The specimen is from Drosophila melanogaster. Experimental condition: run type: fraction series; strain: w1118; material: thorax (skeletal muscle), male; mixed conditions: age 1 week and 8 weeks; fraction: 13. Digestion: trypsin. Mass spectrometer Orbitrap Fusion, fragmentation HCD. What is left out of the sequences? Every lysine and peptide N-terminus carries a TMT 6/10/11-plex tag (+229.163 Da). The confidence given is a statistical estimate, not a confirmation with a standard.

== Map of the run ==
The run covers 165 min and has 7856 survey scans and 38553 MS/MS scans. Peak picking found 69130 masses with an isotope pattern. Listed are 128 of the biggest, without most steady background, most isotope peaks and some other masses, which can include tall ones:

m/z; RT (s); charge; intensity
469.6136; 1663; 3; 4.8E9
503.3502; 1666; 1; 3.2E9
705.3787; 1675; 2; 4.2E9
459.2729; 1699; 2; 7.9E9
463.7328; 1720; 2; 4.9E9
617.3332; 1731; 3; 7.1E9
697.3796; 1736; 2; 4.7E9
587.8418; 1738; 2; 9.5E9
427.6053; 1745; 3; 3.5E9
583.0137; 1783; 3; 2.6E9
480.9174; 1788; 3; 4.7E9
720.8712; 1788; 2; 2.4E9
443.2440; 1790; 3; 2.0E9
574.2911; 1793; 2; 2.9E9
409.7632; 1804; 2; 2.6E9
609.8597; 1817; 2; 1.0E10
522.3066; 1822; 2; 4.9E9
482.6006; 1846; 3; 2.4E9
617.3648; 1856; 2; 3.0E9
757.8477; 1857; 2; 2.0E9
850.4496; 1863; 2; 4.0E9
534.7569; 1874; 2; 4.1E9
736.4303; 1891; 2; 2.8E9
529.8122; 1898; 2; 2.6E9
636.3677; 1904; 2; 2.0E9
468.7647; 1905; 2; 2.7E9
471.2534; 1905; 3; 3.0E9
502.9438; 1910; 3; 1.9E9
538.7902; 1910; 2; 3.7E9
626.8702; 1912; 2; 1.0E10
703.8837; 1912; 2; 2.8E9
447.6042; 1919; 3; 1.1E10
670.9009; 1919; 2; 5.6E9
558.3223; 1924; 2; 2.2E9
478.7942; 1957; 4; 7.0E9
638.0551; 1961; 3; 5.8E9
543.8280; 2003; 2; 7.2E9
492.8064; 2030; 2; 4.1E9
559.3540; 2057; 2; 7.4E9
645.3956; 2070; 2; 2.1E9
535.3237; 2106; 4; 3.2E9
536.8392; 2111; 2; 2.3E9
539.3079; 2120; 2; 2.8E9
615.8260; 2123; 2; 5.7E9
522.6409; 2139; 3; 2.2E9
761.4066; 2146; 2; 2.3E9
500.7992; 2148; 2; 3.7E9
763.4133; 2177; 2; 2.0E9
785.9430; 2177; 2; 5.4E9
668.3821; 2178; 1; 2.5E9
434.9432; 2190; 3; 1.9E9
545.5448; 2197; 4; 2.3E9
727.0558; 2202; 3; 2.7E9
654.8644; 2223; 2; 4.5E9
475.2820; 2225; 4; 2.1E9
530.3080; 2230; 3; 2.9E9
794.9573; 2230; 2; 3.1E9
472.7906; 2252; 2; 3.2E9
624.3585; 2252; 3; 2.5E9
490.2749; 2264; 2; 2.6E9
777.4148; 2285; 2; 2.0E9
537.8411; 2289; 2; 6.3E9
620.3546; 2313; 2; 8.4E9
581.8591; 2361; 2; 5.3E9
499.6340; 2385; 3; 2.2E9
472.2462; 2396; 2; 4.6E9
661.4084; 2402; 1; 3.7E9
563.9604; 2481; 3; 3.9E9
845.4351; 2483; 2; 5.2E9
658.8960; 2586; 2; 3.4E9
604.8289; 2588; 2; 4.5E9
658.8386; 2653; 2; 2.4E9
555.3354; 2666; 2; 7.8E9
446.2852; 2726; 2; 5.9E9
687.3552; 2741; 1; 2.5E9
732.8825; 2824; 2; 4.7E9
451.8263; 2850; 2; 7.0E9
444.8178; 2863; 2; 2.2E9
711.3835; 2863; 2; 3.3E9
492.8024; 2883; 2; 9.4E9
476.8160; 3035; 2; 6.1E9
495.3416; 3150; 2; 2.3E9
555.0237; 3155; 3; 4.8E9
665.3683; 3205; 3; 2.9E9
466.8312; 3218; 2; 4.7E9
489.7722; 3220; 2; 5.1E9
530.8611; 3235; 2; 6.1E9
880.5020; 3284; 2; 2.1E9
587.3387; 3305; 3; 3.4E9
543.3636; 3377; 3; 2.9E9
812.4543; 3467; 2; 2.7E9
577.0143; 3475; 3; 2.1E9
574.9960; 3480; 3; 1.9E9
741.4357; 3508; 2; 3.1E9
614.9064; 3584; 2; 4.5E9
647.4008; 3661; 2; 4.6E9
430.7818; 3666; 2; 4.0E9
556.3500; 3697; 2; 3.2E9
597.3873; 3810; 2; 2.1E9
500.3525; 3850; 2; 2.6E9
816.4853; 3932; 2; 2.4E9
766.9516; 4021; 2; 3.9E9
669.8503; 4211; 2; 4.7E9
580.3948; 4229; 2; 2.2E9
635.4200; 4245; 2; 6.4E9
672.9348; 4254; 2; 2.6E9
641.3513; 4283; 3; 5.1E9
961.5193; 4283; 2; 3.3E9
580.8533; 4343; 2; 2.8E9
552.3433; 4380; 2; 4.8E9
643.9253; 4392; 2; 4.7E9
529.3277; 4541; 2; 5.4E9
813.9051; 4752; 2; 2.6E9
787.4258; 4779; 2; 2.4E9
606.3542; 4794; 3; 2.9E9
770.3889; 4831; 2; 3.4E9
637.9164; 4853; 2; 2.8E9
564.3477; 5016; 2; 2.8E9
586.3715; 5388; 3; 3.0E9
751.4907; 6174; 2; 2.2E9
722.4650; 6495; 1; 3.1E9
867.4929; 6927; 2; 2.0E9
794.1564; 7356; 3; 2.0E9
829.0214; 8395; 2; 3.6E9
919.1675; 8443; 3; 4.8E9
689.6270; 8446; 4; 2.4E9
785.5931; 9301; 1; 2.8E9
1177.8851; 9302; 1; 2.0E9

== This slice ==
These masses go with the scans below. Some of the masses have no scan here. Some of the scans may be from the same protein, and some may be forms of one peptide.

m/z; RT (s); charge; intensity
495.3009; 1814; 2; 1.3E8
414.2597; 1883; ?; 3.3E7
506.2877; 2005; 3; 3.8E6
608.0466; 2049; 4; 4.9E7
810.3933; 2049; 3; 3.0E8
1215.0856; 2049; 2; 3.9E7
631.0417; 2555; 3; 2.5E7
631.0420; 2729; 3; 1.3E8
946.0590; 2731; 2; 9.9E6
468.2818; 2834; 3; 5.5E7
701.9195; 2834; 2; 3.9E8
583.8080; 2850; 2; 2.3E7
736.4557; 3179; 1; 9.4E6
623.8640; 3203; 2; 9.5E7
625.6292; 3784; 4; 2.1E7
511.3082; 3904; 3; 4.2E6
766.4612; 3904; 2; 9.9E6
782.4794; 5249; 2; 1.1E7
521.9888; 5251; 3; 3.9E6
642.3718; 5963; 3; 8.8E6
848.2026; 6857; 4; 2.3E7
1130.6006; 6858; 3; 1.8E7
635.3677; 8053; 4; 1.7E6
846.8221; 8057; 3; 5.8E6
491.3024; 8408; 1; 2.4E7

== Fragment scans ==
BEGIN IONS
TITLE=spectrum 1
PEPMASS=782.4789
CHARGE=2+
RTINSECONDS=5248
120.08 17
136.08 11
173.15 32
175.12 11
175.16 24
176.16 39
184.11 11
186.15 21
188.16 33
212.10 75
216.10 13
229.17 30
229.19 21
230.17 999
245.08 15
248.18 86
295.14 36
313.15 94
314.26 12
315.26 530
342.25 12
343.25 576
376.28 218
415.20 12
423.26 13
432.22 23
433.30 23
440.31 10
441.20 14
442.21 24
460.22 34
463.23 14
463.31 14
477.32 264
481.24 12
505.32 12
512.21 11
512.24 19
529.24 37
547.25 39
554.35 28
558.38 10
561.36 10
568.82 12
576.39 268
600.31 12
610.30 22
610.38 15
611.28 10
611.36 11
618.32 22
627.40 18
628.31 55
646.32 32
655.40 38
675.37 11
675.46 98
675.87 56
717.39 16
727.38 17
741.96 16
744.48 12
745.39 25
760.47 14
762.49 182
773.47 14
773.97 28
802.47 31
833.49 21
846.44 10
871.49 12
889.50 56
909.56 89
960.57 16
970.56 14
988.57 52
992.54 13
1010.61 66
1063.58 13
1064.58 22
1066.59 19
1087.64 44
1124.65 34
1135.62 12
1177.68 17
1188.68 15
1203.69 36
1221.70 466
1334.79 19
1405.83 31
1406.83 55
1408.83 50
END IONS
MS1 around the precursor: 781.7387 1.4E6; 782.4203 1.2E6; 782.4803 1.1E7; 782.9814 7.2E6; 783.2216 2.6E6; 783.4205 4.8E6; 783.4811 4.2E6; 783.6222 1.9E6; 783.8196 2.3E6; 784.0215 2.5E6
Peptide candidates:
* IPNTFSVVTK (very strong)
From: Kinesin-like protein unc-104 (unc-104, A1ZAJ2)
Marked peaks: [(230.17, "cleaved tag"), (343.25, "b1"), (315.26, "a1"), (1221.70, "y9"), (576.39, "y3"), (477.32, "y2"), (376.28, "y1"), (762.49, "y5"), (675.46, "y4"), (313.15, "int(PNT)"), (909.56, "y6"), (212.10, "int(PN)"), (1010.61, "y7"), (889.50, "b6"), (988.57, "b7"), (1087.64, "b8"), (547.25, "int(PNTFS)"), (655.40, "b4"), (295.14, "int(PNT-H2O)"), (1203.69, "y9-H2O"), (1124.65, "y8"), (460.22, "int(PNTF)"), (646.32, "int(PNTFSV)"), (802.47, "b5"), (773.97, "precursor-NH3++"), (554.35, "b3"), (627.40, "a4"), (120.08, "imm(F)"), (960.57, "a7"), (1188.68, "b9"), (773.47, "precursor-H2O++"), (970.56, "b7-H2O"), (216.10, "int(NT)"), (744.48, "y5-H2O"), (871.49, "b6-H2O"), (611.36, "y9++"), (184.11, "int(PN-CO)"), (440.31, "b2"), (558.38, "y3-H2O")]

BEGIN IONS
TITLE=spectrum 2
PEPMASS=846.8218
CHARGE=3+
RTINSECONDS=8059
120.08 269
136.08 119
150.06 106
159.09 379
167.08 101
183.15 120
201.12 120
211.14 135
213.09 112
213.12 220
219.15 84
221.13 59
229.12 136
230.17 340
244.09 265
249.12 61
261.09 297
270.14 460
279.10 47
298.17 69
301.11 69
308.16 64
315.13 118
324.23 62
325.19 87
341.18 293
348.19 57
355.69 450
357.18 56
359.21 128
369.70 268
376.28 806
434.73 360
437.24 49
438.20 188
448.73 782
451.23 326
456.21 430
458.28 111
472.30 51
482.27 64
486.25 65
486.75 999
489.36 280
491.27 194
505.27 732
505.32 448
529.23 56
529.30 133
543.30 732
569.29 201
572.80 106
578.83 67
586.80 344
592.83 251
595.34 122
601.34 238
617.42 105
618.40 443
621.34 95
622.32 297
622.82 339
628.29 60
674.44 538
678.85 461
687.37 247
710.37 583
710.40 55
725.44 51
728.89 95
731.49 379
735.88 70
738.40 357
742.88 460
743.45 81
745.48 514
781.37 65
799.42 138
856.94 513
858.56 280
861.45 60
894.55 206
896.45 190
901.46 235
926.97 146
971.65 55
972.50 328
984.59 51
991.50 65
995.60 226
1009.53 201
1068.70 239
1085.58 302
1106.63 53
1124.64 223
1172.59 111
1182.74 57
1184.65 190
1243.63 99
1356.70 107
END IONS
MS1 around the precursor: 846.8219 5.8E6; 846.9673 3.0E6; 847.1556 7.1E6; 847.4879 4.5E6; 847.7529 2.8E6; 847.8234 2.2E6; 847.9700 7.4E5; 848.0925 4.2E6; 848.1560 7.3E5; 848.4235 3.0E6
Peptide candidates:
* EVHDWLYAINPLLAGQIK (very strong)
From: Kinesin-like protein unc-104 (unc-104, A1ZAJ2)
Marked peaks: [(376.28, "y1"), (448.73, "b5++"), (505.27, "b6++"), (710.37, "b4"), (674.44, "y4"), (745.48, "y5"), (355.69, "b4++"), (159.09, "imm(W)"), (586.80, "b7++"), (230.17, "cleaved tag"), (622.82, "b8++ 13C"), (622.32, "b8++"), (858.56, "y6"), (489.36, "y2"), (1068.70, "y8"), (1009.53, "b6"), (896.45, "b5"), (359.21, "b1"), (595.34, "b3"), (136.08, "imm(Y)"), (458.28, "b2"), (1172.59, "b7"), (617.42, "y3"), (1243.63, "b8"), (325.19, "int(INP)"), (735.88, "b10++"), (298.17, "b3++"), (324.23, "int(PLL)"), (348.19, "int(LYA)"), (1182.74, "y9"), (971.65, "y7")]

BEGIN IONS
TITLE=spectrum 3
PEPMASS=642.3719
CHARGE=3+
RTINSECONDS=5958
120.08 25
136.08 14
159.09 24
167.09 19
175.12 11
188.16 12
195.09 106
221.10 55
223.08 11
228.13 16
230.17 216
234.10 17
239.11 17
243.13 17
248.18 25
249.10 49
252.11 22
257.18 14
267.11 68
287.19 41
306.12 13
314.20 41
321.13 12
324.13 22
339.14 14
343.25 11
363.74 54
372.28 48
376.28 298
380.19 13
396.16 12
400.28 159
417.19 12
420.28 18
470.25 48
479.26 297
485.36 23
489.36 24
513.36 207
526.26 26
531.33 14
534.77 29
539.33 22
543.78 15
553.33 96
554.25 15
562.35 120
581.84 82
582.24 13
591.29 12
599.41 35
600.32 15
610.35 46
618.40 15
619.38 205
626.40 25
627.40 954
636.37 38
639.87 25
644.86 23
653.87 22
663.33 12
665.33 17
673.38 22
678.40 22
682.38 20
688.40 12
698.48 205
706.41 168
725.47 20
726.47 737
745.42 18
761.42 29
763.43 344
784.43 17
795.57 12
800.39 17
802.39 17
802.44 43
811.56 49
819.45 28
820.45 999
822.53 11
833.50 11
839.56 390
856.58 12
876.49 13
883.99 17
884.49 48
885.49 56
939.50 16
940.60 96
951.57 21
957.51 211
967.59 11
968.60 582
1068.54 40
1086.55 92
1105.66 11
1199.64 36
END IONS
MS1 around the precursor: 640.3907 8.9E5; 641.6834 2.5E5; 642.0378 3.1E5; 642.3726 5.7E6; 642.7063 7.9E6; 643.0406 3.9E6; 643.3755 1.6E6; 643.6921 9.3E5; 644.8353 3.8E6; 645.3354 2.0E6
Peptide candidates:
* GLLNVLEHGGSGWK (very strong)
From: Kinesin-like protein unc-104 (unc-104, A1ZAJ2)
Marked peaks: [(820.45, "y6"), (627.40, "b4"), (726.47, "b5"), (968.60, "b7"), (839.56, "b6"), (763.43, "y5"), (376.28, "y1"), (479.26, "y7++"), (230.17, "cleaved tag"), (957.51, "y7"), (513.36, "b3"), (698.48, "a5"), (619.38, "y3"), (706.41, "y4"), (400.28, "b2"), (562.35, "y2"), (195.09, "int(HG)"), (940.60, "a7"), (553.33, "b8++"), (1086.55, "y8"), (581.84, "b9++"), (267.11, "int(EH)"), (249.10, "int(EH-H2O)"), (811.56, "a6"), (372.28, "a2"), (470.25, "y7-H2O++"), (610.35, "b10++"), (802.44, "y6-H2O"), (287.19, "b1"), (1068.54, "y8-H2O"), (636.37, "precursor-H2O+++"), (1199.64, "y9"), (599.41, "a4"), (534.77, "y8-H2O++"), (159.09, "imm(W)"), (644.86, "b11-H2O++"), (485.36, "a3"), (252.11, "int(HGG)"), (653.87, "b11++"), (324.13, "int(EHG)"), (673.38, "b12-H2O++"), (951.57, "b7-NH3"), (682.38, "b12++"), (167.09, "int(HG-CO)"), (745.42, "y5-H2O"), (243.13, "int(LE)"), (239.11, "int(EH-CO)"), (939.50, "y7-H2O"), (228.13, "int(LN)"), (600.32, "y9++"), (543.78, "y8++"), (339.14, "int(HGGS)"), (306.12, "int(EHG-H2O)"), (380.19, "int(LEH)"), (688.40, "y4-H2O"), (822.53, "b6-NH3"), (1105.66, "b8")]

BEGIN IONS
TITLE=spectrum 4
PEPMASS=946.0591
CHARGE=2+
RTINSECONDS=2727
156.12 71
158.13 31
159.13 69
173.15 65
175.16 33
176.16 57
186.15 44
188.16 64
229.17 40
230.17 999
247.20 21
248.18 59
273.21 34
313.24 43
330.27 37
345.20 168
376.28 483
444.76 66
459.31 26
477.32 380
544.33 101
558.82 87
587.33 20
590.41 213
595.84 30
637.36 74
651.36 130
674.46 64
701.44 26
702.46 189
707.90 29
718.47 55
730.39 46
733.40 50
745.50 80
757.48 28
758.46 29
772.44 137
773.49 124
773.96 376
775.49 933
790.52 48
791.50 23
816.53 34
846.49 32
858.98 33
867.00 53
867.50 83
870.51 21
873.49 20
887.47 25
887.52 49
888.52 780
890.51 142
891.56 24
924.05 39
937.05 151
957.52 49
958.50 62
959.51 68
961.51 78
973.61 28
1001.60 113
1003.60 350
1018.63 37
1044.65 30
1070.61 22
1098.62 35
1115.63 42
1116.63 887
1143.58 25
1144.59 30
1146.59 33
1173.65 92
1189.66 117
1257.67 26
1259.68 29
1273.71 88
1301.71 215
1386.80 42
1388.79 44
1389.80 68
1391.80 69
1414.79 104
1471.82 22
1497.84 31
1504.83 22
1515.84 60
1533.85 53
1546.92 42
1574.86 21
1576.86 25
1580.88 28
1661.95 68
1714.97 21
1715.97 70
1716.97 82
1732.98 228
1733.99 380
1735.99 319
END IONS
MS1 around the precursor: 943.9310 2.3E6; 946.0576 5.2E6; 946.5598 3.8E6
Peptide candidates:
* DKADLDGQLTK (very strong)
From: Thioredoxin-2 (Trx2, Q9V429)
Marked peaks: [(230.17, "cleaved tag"), (775.49, "y5"), (1116.63, "b6"), (888.52, "b4"), (376.28, "y1"), (477.32, "y2"), (773.96, "y10++"), (1003.60, "y7"), (1301.71, "b8"), (590.41, "y3"), (702.46, "b2"), (345.20, "b1"), (937.05, "precursor-H2O++"), (890.51, "y6"), (651.36, "b8++"), (773.49, "b3"), (1189.66, "y9"), (1001.60, "b5"), (1414.79, "b9"), (544.33, "int(KAD)"), (1173.65, "b7"), (1273.71, "a8"), (558.82, "b6++"), (745.50, "a3"), (674.46, "a2"), (1515.84, "b10"), (718.47, "y4"), (1546.92, "y10"), (1386.80, "a9"), (1098.62, "b6-H2O"), (1497.84, "b10-H2O"), (707.90, "b9++"), (758.46, "y5-NH3"), (973.61, "a5"), (757.48, "y5-H2O"), (701.44, "y4-NH3"), (459.31, "y2-H2O"), (870.51, "b4-H2O"), (587.33, "b7++"), (873.49, "y6-NH3")]

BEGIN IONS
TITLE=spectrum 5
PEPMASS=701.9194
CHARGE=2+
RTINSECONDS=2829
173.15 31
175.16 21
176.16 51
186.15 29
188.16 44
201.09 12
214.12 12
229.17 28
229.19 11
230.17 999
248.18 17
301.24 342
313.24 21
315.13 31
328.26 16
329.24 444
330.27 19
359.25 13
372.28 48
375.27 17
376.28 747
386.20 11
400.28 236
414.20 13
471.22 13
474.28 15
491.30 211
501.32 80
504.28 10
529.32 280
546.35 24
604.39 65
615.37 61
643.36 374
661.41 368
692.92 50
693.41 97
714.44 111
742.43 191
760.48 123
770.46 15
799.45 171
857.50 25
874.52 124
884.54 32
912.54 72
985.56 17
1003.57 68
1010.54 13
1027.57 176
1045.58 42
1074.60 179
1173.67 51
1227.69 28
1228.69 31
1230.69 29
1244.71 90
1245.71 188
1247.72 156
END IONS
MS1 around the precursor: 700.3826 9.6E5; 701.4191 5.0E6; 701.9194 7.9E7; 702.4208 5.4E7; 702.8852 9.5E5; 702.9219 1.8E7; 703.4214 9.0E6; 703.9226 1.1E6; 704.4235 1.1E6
Peptide candidates:
* VAENVGIDK (very strong)
From: Phosphatidylinositol-binding clathrin assembly protein LAP (lap, Q9VI75)
Marked peaks: [(230.17, "cleaved tag"), (376.28, "y1"), (329.24, "b1"), (643.36, "b4"), (661.41, "y4"), (301.24, "a1"), (529.32, "b3"), (400.28, "b2"), (491.30, "y2"), (742.43, "b5"), (1074.60, "y8"), (1027.57, "b8"), (799.45, "b6"), (874.52, "y6"), (760.48, "y5"), (714.44, "a5"), (693.41, "precursor-NH3++"), (501.32, "a3"), (912.54, "b7"), (1003.57, "y7"), (604.39, "y3"), (615.37, "a4"), (692.92, "precursor-H2O++"), (372.28, "a2"), (884.54, "a7"), (315.13, "int(AEN)"), (857.50, "y6-NH3"), (985.56, "y7-H2O"), (474.28, "y2-NH3"), (414.20, "int(AENV)"), (1010.54, "b8-NH3"), (359.25, "y1-NH3"), (201.09, "int(AE)"), (214.12, "int(NV)")]

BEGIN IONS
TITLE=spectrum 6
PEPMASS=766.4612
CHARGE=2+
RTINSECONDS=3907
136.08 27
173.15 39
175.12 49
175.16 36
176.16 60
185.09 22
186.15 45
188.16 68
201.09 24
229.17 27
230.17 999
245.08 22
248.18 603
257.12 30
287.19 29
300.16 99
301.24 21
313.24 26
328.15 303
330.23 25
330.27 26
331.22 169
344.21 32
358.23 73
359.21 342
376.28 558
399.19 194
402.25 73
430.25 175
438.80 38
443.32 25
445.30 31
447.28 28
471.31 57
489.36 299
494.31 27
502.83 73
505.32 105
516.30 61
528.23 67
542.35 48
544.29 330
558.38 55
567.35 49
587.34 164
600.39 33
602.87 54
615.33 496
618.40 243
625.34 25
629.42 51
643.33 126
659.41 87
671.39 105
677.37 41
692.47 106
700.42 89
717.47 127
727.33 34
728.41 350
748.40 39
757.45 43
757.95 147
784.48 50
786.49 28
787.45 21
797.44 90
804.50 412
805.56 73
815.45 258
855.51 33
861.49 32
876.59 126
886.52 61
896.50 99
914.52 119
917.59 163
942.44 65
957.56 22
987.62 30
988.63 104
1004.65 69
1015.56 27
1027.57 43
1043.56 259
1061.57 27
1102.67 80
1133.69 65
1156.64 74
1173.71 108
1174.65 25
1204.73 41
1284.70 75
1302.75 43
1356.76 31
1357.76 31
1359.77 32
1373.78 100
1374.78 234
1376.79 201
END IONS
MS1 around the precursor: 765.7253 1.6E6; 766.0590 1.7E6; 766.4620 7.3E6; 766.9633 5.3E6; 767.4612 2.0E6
Peptide candidates:
* EANAISVELK (very strong)
From: Kinesin-like protein unc-104 (unc-104, A1ZAJ2)
Marked peaks: [(230.17, "cleaved tag"), (376.28, "y1"), (615.33, "b4"), (804.50, "y5"), (728.41, "b5"), (359.21, "b1"), (544.29, "b3"), (489.36, "y2"), (1043.56, "b8"), (815.45, "b6"), (618.40, "y3"), (430.25, "b2"), (331.22, "a1"), (587.34, "a4"), (917.59, "y6"), (757.95, "precursor-NH3++"), (717.47, "y4"), (914.52, "b7"), (1173.71, "y9"), (988.63, "y7"), (896.50, "b7-H2O"), (797.44, "b6-H2O"), (700.42, "a5"), (1102.67, "y8"), (1156.64, "b9"), (402.25, "a2"), (516.30, "a3"), (886.52, "a7"), (757.45, "precursor-H2O++"), (600.39, "y3-H2O"), (257.12, "int(ANA)"), (786.49, "y5-H2O"), (1015.56, "a8"), (787.45, "a6")]
Looks chimeric with: GALAELAGDEK (2+, m/z 766.43): b2 358.23, b3 471.31, y2 505.32, b4 542.35, b5 671.39, y4 677.37, y5 748.40, b6 784.48, b7 855.51, y6 861.49, b9 1027.57, y8 1061.57, y9 1174.65

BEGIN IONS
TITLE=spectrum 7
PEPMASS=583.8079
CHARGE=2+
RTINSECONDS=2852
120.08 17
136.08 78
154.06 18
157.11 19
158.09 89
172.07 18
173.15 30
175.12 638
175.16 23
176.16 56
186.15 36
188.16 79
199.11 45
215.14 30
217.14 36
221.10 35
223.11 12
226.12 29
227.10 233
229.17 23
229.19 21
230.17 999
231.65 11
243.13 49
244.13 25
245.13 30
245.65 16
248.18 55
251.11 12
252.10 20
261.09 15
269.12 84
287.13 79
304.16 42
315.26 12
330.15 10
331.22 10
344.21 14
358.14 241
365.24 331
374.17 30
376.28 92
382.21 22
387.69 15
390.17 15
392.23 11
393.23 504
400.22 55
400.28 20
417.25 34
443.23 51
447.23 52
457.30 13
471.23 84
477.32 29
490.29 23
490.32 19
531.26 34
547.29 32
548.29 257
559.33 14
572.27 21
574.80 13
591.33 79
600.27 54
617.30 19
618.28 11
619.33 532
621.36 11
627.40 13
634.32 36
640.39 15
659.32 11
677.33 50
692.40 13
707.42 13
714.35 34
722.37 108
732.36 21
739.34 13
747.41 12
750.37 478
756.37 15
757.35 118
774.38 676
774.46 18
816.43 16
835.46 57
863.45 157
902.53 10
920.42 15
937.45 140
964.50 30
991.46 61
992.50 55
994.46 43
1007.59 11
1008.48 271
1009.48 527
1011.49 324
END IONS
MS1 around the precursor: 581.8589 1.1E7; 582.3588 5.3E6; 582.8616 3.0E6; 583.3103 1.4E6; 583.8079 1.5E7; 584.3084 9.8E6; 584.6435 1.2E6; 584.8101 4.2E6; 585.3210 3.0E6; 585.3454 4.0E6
Peptide candidates:
* YPEMLER (very strong)
From: Smallminded, isoform A (smid, Q9VS62)
Marked peaks: [(230.17, "cleaved tag"), (774.38, "y6"), (175.12, "y1"), (619.33, "b3"), (393.23, "b1"), (750.37, "b4"), (365.24, "a1"), (548.29, "y4"), (358.14, "int(PEM)"), (227.10, "int(PE)"), (863.45, "b5"), (757.35, "y6-NH3"), (722.37, "a4"), (158.09, "y1-NH3"), (471.23, "int(PEML)"), (287.13, "y2-NH3"), (591.33, "a3"), (136.08, "imm(Y)"), (835.46, "a5"), (400.22, "y3-NH3"), (992.50, "b6"), (600.27, "int(PEMLE)"), (677.33, "y5"), (243.13, "int(LE)"), (199.11, "int(PE-CO)"), (304.16, "y2"), (217.14, "int(ML-CO)"), (417.25, "y3"), (531.26, "y4-NH3"), (374.17, "int(EML)"), (964.50, "a6"), (245.13, "int(ML)"), (215.14, "int(LE-CO)"), (490.29, "b2"), (732.36, "b4-H2O"), (157.11, "y1-H2O"), (756.37, "y6-H2O"), (387.69, "y6++"), (261.09, "int(EM)"), (574.80, "precursor-H2O++"), (659.32, "y5-H2O")]
Looks chimeric with: TTDSLSYDYTK (3+, m/z 584.64): y1 376.28, y2 477.32, b3 547.29, b4 634.32, y3 640.39, b5 747.41

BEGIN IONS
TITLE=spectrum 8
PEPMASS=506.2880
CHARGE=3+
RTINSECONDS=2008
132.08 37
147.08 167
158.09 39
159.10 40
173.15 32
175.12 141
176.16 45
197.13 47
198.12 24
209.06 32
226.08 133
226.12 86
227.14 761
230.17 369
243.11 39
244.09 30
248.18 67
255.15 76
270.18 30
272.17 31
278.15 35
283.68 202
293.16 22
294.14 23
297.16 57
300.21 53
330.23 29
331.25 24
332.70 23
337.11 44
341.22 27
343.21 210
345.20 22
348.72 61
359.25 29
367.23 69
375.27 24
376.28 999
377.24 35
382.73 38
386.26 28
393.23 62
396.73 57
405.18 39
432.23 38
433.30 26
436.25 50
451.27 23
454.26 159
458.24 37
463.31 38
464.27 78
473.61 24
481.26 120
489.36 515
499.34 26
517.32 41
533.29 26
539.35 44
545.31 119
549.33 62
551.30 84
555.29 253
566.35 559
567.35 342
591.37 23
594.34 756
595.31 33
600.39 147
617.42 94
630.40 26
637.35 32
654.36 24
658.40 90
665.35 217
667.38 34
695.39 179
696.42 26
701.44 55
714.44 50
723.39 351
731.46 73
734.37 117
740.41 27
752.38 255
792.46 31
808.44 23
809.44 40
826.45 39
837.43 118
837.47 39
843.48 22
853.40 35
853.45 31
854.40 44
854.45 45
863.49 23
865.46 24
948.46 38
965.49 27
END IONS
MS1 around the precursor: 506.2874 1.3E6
Peptide candidates:
* HSLPQAVPDAPR (very strong)
From: RE22690p (SNF4Agamma, Q8SXT8)
Marked peaks: [(230.17, "cleaved tag"), (567.35, "b3"), (555.29, "y5"), (343.21, "y3"), (454.26, "b2"), (175.12, "y1"), (255.15, "y2-NH3"), (367.23, "b1"), (549.33, "b3-H2O"), (396.73, "b5++"), (436.25, "b2-H2O"), (539.35, "a3"), (158.09, "y1-NH3"), (458.24, "y4"), (278.15, "y5++"), (853.45, "y8"), (272.17, "y2"), (792.46, "b5"), (654.36, "y6"), (332.70, "b4++"), (863.49, "b6")]

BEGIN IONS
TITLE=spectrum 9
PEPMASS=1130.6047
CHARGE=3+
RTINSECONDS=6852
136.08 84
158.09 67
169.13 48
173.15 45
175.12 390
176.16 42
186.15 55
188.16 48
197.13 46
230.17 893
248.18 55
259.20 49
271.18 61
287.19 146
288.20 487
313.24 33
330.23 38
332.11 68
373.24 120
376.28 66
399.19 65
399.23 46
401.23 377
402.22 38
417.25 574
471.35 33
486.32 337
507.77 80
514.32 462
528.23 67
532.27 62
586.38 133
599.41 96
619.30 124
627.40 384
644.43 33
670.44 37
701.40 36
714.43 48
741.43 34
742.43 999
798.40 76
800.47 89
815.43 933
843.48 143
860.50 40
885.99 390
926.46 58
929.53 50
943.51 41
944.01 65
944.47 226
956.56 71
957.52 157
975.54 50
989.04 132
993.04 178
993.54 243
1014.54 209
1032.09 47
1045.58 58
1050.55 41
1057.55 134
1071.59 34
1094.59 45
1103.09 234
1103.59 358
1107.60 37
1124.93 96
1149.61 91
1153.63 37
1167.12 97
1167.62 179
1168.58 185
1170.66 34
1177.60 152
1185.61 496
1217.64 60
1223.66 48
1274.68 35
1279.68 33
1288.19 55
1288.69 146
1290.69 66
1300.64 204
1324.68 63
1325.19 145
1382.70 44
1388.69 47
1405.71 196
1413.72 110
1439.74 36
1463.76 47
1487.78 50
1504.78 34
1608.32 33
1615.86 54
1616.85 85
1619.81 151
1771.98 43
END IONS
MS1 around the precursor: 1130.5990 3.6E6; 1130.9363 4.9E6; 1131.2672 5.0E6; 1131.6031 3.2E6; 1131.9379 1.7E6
Peptide candidates:
* GNLLDTNGYLDVDKIDQIEPVSDELR (very strong)
From: General odorant-binding protein 57c (Obp57c, Q9V931)
Marked peaks: [(742.43, "b5"), (815.43, "y7"), (230.17, "cleaved tag"), (417.25, "y3"), (1185.61, "y10"), (288.20, "y2"), (514.32, "b3"), (175.12, "y1"), (885.99, "y13++"), (627.40, "b4"), (401.23, "b2"), (1103.59, "b16++ 13C"), (486.32, "a3"), (993.54, "y15++ 13C"), (1103.09, "b16++"), (944.47, "y8"), (1014.54, "b8"), (1300.64, "y11"), (1405.71, "b11"), (1168.58, "y10-NH3"), (1167.62, "b17++ 13C"), (993.04, "y15++"), (957.52, "b7"), (1177.60, "b9"), (1619.81, "b13"), (287.19, "b1"), (1288.69, "b19++ 13C"), (1325.19, "y21++ 13C"), (843.48, "b6"), (1057.55, "y9"), (586.38, "int(DKI)"), (989.04, "b14++"), (619.30, "y5"), (373.24, "a2"), (1413.72, "y12"), (1167.12, "b17++"), (599.41, "a4"), (1124.93, "precursor-NH3+++"), (1149.61, "a9"), (136.08, "imm(Y)"), (798.40, "y7-NH3"), (332.11, "int(SDE)"), (528.23, "int(PVSDE)"), (158.09, "y1-NH3"), (1290.69, "b10"), (399.19, "int(PVSD)"), (944.01, "y14++ 13C"), (1324.68, "y21++"), (532.27, "y4"), (271.18, "y2-NH3"), (1045.58, "b15++"), (926.46, "y8-H2O"), (1288.19, "b19++"), (929.53, "a7"), (259.20, "a1"), (714.43, "a5"), (169.13, "int(PV-CO)"), (1223.66, "b18++"), (1388.69, "b11-NH3"), (197.13, "int(PV)"), (399.23, "y3-H2O"), (1094.59, "b16-NH3++"), (943.51, "y14++"), (1050.55, "y16++"), (701.40, "int(DKID)"), (1504.78, "b12"), (471.35, "int(KI)"), (1279.68, "b19-NH3++")]

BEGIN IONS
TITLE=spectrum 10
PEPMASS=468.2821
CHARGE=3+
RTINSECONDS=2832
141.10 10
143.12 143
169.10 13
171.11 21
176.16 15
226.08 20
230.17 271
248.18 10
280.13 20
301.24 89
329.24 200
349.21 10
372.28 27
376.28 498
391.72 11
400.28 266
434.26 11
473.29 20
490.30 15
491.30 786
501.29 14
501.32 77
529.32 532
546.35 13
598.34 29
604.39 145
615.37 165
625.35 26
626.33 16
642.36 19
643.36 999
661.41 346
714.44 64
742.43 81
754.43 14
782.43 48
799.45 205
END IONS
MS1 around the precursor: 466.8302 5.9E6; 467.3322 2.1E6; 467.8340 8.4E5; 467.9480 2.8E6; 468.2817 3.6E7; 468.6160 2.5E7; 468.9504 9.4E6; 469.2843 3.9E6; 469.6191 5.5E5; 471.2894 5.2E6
The same neutral mass as scan 5, at another charge and at about the same time. Shared peaks include scan 5's b3, b4, b5, b6, y1, y2, y3 and y4.
Peptide candidates:
* VAENVGIDK (very strong)
From: Phosphatidylinositol-binding clathrin assembly protein LAP (lap, Q9VI75)
Marked peaks: [(643.36, "b4"), (491.30, "y2"), (529.32, "b3"), (376.28, "y1"), (661.41, "y4"), (230.17, "cleaved tag"), (400.28, "b2"), (799.45, "b6"), (329.24, "b1"), (615.37, "a4"), (604.39, "y3"), (143.12, "int(GI-CO)"), (301.24, "a1"), (742.43, "b5"), (501.32, "a3"), (714.44, "a5"), (782.43, "b6-NH3"), (372.28, "a2"), (625.35, "b4-H2O"), (171.11, "int(GI)"), (473.29, "y2-H2O"), (626.33, "b4-NH3")]

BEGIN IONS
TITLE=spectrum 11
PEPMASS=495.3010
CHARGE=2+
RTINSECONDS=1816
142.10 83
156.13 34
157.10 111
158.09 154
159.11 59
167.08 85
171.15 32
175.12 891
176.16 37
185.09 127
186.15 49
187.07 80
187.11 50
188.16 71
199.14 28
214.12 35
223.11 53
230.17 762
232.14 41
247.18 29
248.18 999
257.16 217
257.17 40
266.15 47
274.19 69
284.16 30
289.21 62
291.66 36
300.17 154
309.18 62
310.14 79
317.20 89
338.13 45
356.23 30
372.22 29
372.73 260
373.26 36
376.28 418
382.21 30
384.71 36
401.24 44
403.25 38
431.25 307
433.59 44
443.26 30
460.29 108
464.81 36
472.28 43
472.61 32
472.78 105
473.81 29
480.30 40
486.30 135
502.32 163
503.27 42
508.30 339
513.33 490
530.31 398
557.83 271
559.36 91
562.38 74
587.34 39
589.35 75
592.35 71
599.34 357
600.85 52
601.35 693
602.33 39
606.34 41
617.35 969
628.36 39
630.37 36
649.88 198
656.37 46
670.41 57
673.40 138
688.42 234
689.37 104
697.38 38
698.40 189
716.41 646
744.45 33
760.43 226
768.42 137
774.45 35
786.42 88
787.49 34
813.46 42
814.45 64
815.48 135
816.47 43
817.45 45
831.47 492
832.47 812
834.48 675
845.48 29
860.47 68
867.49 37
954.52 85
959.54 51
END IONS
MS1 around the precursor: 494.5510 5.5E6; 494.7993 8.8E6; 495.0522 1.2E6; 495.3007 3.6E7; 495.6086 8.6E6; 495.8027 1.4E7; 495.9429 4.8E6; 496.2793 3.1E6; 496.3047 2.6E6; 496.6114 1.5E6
Peptide candidates:
* SNVSVVR (very strong)
From: MIP18 family protein galla-1 (galla-1, Q9V968)
Marked peaks: [(617.35, "b4"), (175.12, "y1"), (230.17, "cleaved tag"), (716.41, "b5"), (530.31, "b3"), (599.34, "b4-H2O"), (431.25, "b2"), (688.42, "a5"), (257.16, "y2-NH3"), (698.40, "b5-H2O"), (502.32, "a3"), (158.09, "y1-NH3"), (673.40, "y6"), (815.48, "b6"), (486.30, "precursor-H2O++"), (460.29, "y4"), (559.36, "y5"), (317.20, "b1"), (589.35, "a4"), (274.19, "y2"), (289.21, "a1"), (656.37, "y6-NH3"), (403.25, "a2"), (373.26, "y3"), (787.49, "a6"), (356.23, "y3-NH3"), (443.26, "y4-NH3")]

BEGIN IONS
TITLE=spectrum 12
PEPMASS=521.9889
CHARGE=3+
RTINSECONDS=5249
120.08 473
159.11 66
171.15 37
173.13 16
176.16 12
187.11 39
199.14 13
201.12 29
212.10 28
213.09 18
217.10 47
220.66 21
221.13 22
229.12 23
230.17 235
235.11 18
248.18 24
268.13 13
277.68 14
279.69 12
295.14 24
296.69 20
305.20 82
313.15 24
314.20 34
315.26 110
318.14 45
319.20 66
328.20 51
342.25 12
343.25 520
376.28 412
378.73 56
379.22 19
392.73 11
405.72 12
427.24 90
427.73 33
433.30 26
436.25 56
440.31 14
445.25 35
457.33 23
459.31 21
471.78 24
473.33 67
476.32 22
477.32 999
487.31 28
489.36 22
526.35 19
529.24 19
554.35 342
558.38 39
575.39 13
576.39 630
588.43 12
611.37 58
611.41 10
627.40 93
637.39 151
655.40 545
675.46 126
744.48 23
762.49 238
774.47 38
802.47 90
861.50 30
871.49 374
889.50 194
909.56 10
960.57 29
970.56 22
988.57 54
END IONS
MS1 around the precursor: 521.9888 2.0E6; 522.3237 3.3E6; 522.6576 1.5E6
Same neutral mass as scan 1, in a different charge state and at about the same time. The peaks in common include that scan's b6, b7, y1, y2, y3, y4, y5 and y6.
Peptide candidates:
* IPNTFSVVTK (very strong)
From: Kinesin-like protein unc-104 (unc-104, A1ZAJ2)
Marked peaks: [(477.32, "y2"), (576.39, "y3"), (655.40, "b4"), (343.25, "b1"), (120.08, "imm(F)"), (376.28, "y1"), (871.49, "b6-H2O"), (554.35, "b3"), (762.49, "y5"), (230.17, "cleaved tag"), (889.50, "b6"), (637.39, "b4-H2O"), (675.46, "y4"), (315.26, "a1"), (627.40, "a4"), (802.47, "b5"), (159.11, "int(SV-CO)"), (988.57, "b7"), (217.10, "int(FS-H2O)"), (558.38, "y3-H2O"), (187.11, "int(SV)"), (774.47, "a5"), (171.15, "int(VV-CO)"), (861.50, "a6"), (960.57, "a7"), (201.12, "int(VT)"), (212.10, "int(PN)"), (295.14, "int(PNT-H2O)"), (313.15, "int(PNT)"), (744.48, "y5-H2O"), (970.56, "b7-H2O"), (459.31, "y2-H2O"), (526.35, "a3"), (235.11, "int(FS)"), (173.13, "int(VT-CO)"), (440.31, "b2"), (199.14, "int(VV)"), (279.69, "y3-H2O++"), (909.56, "y6")]

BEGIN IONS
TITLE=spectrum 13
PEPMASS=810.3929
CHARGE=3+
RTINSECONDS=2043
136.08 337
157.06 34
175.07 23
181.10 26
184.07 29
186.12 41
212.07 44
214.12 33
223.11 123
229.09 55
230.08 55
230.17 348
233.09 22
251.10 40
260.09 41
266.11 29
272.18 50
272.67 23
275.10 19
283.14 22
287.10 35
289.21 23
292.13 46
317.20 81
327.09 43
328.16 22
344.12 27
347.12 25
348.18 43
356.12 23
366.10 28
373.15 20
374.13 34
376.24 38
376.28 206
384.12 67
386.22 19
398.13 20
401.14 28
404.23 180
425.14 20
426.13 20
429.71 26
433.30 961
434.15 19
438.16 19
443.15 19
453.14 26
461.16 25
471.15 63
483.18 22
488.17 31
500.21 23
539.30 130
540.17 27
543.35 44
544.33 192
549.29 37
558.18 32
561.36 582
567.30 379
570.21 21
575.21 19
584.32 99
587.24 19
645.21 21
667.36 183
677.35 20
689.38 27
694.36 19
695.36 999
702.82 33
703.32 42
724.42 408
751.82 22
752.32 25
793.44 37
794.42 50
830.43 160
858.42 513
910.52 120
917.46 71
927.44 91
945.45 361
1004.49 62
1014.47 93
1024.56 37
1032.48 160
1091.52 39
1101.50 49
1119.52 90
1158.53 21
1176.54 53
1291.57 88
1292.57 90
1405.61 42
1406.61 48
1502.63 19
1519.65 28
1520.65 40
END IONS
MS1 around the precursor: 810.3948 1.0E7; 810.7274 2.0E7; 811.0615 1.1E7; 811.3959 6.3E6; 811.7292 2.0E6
Peptide candidates:
* SSYQYSSSGDNNVSYQGK (very strong)
From: Uncharacterized protein, isoform C (Dmel\CG8547, Q0E980)
Marked peaks: [(695.36, "b4"), (433.30, "y2"), (561.36, "y3"), (858.42, "b5"), (724.42, "y4"), (567.30, "b3"), (945.45, "b6"), (230.17, "cleaved tag"), (136.08, "imm(Y)"), (376.28, "y1"), (544.33, "y3-NH3"), (667.36, "a4"), (404.23, "b2"), (830.43, "a5"), (1032.48, "b7"), (539.30, "a3"), (223.11, "int(SY-CO)"), (910.52, "y6"), (1014.47, "b7-H2O"), (927.44, "b6-H2O"), (1119.52, "b8"), (1292.57, "b10 13C"), (1291.57, "b10"), (317.20, "b1"), (917.46, "a6"), (1004.49, "a7"), (229.09, "int(NN)"), (230.08, "int(DN)"), (1176.54, "b9"), (794.42, "y5-NH3"), (1101.50, "b8-H2O"), (1406.61, "b11 13C"), (292.13, "int(YQ)"), (543.35, "y3-H2O"), (1405.61, "b11"), (186.12, "int(NV-CO)"), (260.09, "int(SGD)"), (251.10, "int(SY)"), (1520.65, "b12 13C"), (1091.52, "a8"), (376.24, "a2"), (793.44, "y5-H2O"), (549.29, "b3-H2O"), (1024.56, "y7"), (287.10, "int(GDN)"), (374.13, "int(SGDN)"), (157.06, "int(SS-H2O)"), (214.12, "int(NV)"), (1519.65, "b12"), (401.14, "int(GDNN)"), (344.12, "int(DNN)"), (347.12, "int(SSGD)"), (289.21, "a1"), (272.67, "y3-NH3++"), (175.07, "int(SS)"), (328.16, "int(NNV)"), (233.09, "int(SY-H2O)"), (1158.53, "b9-H2O"), (677.35, "b4-H2O"), (386.22, "b2-H2O"), (1502.63, "b12-NH3")]

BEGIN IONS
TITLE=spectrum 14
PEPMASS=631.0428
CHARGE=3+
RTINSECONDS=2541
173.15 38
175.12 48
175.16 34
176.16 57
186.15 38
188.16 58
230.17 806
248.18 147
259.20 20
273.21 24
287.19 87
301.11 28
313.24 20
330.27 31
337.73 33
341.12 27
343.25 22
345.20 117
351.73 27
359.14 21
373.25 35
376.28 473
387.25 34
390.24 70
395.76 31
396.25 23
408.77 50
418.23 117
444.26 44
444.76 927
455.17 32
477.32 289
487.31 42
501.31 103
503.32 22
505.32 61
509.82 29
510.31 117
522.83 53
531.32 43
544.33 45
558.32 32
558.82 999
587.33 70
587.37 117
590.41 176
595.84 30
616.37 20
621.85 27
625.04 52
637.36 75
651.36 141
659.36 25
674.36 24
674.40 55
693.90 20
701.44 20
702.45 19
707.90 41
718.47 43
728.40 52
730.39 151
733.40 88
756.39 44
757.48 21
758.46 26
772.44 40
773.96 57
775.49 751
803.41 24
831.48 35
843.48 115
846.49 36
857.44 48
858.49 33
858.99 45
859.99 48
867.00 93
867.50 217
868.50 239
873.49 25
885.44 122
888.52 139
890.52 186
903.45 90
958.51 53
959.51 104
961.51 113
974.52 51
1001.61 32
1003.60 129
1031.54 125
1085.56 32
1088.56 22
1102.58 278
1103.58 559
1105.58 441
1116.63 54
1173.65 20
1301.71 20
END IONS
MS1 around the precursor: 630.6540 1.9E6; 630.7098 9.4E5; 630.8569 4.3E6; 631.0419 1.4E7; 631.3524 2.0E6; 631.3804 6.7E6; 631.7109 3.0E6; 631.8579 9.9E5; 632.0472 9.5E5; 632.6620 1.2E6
The same neutral mass as scan 4, in a different charge state, but 3 min earlier. Shared peaks include scan 4's y1, y2, y3, y4, y5, y6, y7 and y10++.
Peptide candidates:
* DKADLDGQLTK (very strong)
From: Thioredoxin-2 (Trx2, Q9V429)
Marked peaks: [(558.82, "b6++"), (444.76, "b4++"), (230.17, "cleaved tag"), (775.49, "y5"), (376.28, "y1"), (477.32, "y2"), (890.52, "y6"), (590.41, "y3"), (651.36, "b8++"), (888.52, "b4"), (1003.60, "y7"), (345.20, "b1"), (501.31, "b5++"), (287.19, "y3-NH3++"), (587.33, "b7++"), (773.96, "y10++"), (1116.63, "b6"), (625.04, "precursor-H2O+++"), (544.33, "int(KAD)"), (718.47, "y4"), (707.90, "b9++"), (387.25, "b3++"), (1001.61, "b5"), (301.11, "int(DGQ)"), (351.73, "b2++"), (758.46, "y5-NH3"), (873.49, "y6-NH3"), (757.48, "y5-H2O"), (1301.71, "b8"), (1173.65, "b7"), (701.44, "y4-NH3"), (702.45, "b2")]

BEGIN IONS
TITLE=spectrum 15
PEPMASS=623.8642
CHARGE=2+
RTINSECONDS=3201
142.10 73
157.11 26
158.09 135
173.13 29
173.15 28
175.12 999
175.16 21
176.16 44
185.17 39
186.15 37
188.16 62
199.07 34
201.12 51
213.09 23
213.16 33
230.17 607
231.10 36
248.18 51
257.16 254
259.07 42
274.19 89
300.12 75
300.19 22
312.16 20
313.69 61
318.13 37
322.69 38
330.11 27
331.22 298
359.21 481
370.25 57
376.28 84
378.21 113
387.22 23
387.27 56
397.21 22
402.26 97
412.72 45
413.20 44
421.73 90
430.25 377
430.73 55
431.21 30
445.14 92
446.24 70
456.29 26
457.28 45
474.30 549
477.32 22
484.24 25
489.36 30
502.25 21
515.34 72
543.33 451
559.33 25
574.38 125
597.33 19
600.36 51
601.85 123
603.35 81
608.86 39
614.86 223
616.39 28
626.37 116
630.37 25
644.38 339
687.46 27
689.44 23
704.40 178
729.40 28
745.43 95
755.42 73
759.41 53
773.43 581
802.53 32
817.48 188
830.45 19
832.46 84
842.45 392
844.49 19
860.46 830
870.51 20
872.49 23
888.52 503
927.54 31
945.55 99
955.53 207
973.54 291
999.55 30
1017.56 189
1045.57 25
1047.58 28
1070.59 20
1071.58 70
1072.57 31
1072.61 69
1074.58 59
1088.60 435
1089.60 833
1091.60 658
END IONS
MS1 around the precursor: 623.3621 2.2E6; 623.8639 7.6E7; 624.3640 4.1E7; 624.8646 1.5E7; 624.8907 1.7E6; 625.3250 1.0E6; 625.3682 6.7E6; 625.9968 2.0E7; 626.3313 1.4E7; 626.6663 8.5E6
Peptide candidates:
* EALTESLVR (very strong)
From: Signal recognition particle receptor subunit alpha homolog (SrpRalpha, Q9U5L1)
Marked peaks: [(175.12, "y1"), (860.46, "b6"), (230.17, "cleaved tag"), (773.43, "b5"), (474.30, "y4"), (888.52, "y8"), (359.21, "b1"), (543.33, "b3"), (842.45, "b6-H2O"), (430.25, "b2"), (644.38, "b4"), (331.22, "a1"), (973.54, "b7"), (257.16, "y2-NH3"), (614.86, "precursor-H2O++"), (955.53, "b7-H2O"), (817.48, "y7"), (704.40, "y6"), (158.09, "y1-NH3"), (626.37, "b4-H2O"), (945.55, "a7"), (402.26, "a2"), (745.43, "a5"), (274.19, "y2"), (832.46, "a6"), (603.35, "y5"), (300.12, "int(TES-H2O)"), (755.42, "b5-H2O"), (515.34, "a3"), (1072.61, "b8"), (370.25, "y3-NH3"), (387.27, "y3"), (201.12, "int(SL)"), (457.28, "y4-NH3"), (185.17, "int(LV-CO)"), (318.13, "int(TES)"), (231.10, "int(TE)"), (213.16, "int(LV)"), (431.21, "int(LTES)"), (173.13, "int(SL-CO)"), (616.39, "a4"), (157.11, "y1-H2O"), (456.29, "y4-H2O"), (213.09, "int(TE-H2O)"), (300.19, "int(SLV)"), (870.51, "y8-H2O")]

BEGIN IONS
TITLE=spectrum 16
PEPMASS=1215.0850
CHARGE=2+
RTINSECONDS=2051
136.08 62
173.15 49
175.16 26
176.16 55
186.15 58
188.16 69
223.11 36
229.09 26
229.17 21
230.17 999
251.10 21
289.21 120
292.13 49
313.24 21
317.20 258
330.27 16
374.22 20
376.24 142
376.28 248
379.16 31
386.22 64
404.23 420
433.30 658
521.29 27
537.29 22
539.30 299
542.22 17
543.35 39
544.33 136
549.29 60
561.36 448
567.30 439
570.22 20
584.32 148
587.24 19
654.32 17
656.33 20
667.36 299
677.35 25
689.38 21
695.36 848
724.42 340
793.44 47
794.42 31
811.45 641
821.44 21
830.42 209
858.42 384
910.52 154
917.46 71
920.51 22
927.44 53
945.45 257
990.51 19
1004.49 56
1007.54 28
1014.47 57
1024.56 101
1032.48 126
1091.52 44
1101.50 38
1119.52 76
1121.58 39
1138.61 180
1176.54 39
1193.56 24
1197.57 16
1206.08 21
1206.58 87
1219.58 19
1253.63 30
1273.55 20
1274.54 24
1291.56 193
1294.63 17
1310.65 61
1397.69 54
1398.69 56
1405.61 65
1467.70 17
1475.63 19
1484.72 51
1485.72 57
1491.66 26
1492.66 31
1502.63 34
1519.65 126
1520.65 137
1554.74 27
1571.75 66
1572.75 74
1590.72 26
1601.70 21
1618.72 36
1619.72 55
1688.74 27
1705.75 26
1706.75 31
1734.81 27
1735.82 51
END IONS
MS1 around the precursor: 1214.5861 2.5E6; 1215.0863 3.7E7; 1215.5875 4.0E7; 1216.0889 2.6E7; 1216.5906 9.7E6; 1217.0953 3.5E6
Same neutral mass as scan 13, at another charge and at about the same time. The peaks in common include scan 13's b11, b12, y1, y2, y3, y4, y6 and y7.
Peptide candidates:
* SSYQYSSSGDNNVSYQGK (very strong)
From: Uncharacterized protein, isoform C (Dmel\CG8547, Q0E980)
Marked peaks: [(230.17, "cleaved tag"), (695.36, "b4"), (433.30, "y2"), (811.45, "y5"), (561.36, "y3"), (567.30, "b3"), (404.23, "b2"), (858.42, "b5"), (724.42, "y4"), (539.30, "a3"), (667.36, "a4"), (317.20, "b1"), (945.45, "b6"), (376.28, "y1"), (830.42, "a5"), (1291.56, "b10"), (1138.61, "y8"), (910.52, "y6"), (376.24, "a2"), (1520.65, "b12 13C"), (544.33, "y3-NH3"), (1032.48, "b7"), (1519.65, "b12"), (289.21, "a1"), (1024.56, "y7"), (1206.58, "precursor-NH3++"), (1119.52, "b8"), (1572.75, "y13 13C"), (917.46, "a6"), (1571.75, "y13"), (1405.61, "b11"), (386.22, "b2-H2O"), (136.08, "imm(Y)"), (1310.65, "y10"), (549.29, "b3-H2O"), (1014.47, "b7-H2O"), (1485.72, "y12 13C"), (1004.49, "a7"), (1398.69, "y11 13C"), (1619.72, "b13 13C"), (1397.69, "y11"), (927.44, "b6-H2O"), (1735.82, "y14 13C"), (1484.72, "y12"), (292.13, "int(YQ)"), (793.44, "y5-H2O"), (1091.52, "a8"), (1121.58, "y8-NH3"), (1176.54, "b9"), (543.35, "y3-H2O"), (1101.50, "b8-H2O"), (1618.72, "b13"), (223.11, "int(SY-CO)"), (1502.63, "b12-NH3"), (379.16, "int(SYQ)"), (1706.75, "b14 13C"), (1492.66, "a12 13C"), (794.42, "y5-NH3"), (1253.63, "y9"), (1007.54, "y7-NH3"), (1554.74, "y13-NH3"), (1734.81, "y14"), (1688.74, "b14-NH3"), (1590.72, "a13"), (229.09, "int(NN)"), (1491.66, "a12"), (1705.75, "b14"), (677.35, "b4-H2O"), (1274.54, "b10-NH3"), (1601.70, "b13-NH3"), (251.10, "int(SY)"), (1206.08, "precursor-H2O++"), (1273.55, "b10-H2O"), (1467.70, "y12-NH3"), (542.22, "int(SYQY)")]

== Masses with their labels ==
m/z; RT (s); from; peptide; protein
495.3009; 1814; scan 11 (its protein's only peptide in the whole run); SNVSVVR; galla-1 (rests on one peptide)
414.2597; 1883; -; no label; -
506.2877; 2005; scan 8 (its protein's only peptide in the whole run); HSLPQAVPDAPR; SNF4Agamma (rests on one peptide)
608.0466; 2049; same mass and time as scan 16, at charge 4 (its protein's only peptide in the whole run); SSYQYSSSGDNNVSYQGK; Uncharacterized protein, isoform C (Q0E980) (rests on one peptide)
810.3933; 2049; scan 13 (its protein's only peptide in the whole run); SSYQYSSSGDNNVSYQGK; Uncharacterized protein, isoform C (Q0E980) (rests on one peptide)
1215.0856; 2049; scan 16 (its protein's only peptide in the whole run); SSYQYSSSGDNNVSYQGK; Uncharacterized protein, isoform C (Q0E980) (rests on one peptide)
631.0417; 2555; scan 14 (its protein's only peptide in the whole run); DKADLDGQLTK; Trx2 (rests on one peptide)
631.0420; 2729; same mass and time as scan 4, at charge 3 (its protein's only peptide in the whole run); DKADLDGQLTK; Trx2 (rests on one peptide)
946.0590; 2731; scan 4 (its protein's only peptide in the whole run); DKADLDGQLTK; Trx2 (rests on one peptide)
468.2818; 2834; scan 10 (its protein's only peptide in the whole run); VAENVGIDK; lap (rests on one peptide)
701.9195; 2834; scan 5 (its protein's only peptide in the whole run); VAENVGIDK; lap (rests on one peptide)
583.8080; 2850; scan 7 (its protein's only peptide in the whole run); YPEMLER; smid (rests on one peptide)
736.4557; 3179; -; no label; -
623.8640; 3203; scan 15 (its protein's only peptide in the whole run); EALTESLVR; SrpRalpha (rests on one peptide)
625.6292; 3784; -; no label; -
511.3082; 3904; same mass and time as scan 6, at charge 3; EANAISVELK; unc-104
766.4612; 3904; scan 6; EANAISVELK; unc-104
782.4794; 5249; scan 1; IPNTFSVVTK; unc-104
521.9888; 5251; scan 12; IPNTFSVVTK; unc-104
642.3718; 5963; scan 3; GLLNVLEHGGSGWK; unc-104
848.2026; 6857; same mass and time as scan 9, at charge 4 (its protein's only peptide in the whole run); GNLLDTNGYLDVDKIDQIEPVSDELR; Obp57c (rests on one peptide)
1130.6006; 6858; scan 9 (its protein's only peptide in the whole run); GNLLDTNGYLDVDKIDQIEPVSDELR; Obp57c (rests on one peptide)
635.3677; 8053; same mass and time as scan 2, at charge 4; EVHDWLYAINPLLAGQIK; unc-104
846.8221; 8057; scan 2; EVHDWLYAINPLLAGQIK; unc-104
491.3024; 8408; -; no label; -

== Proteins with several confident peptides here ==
- Scans 1, 2, 3, 6 and 12: 4 peptides of Kinesin-like protein unc-104 (unc-104, A1ZAJ2). These scans cover residues 734-743, 1542-1555, 1600-1609 and 1622-1639 of its 1670 residues.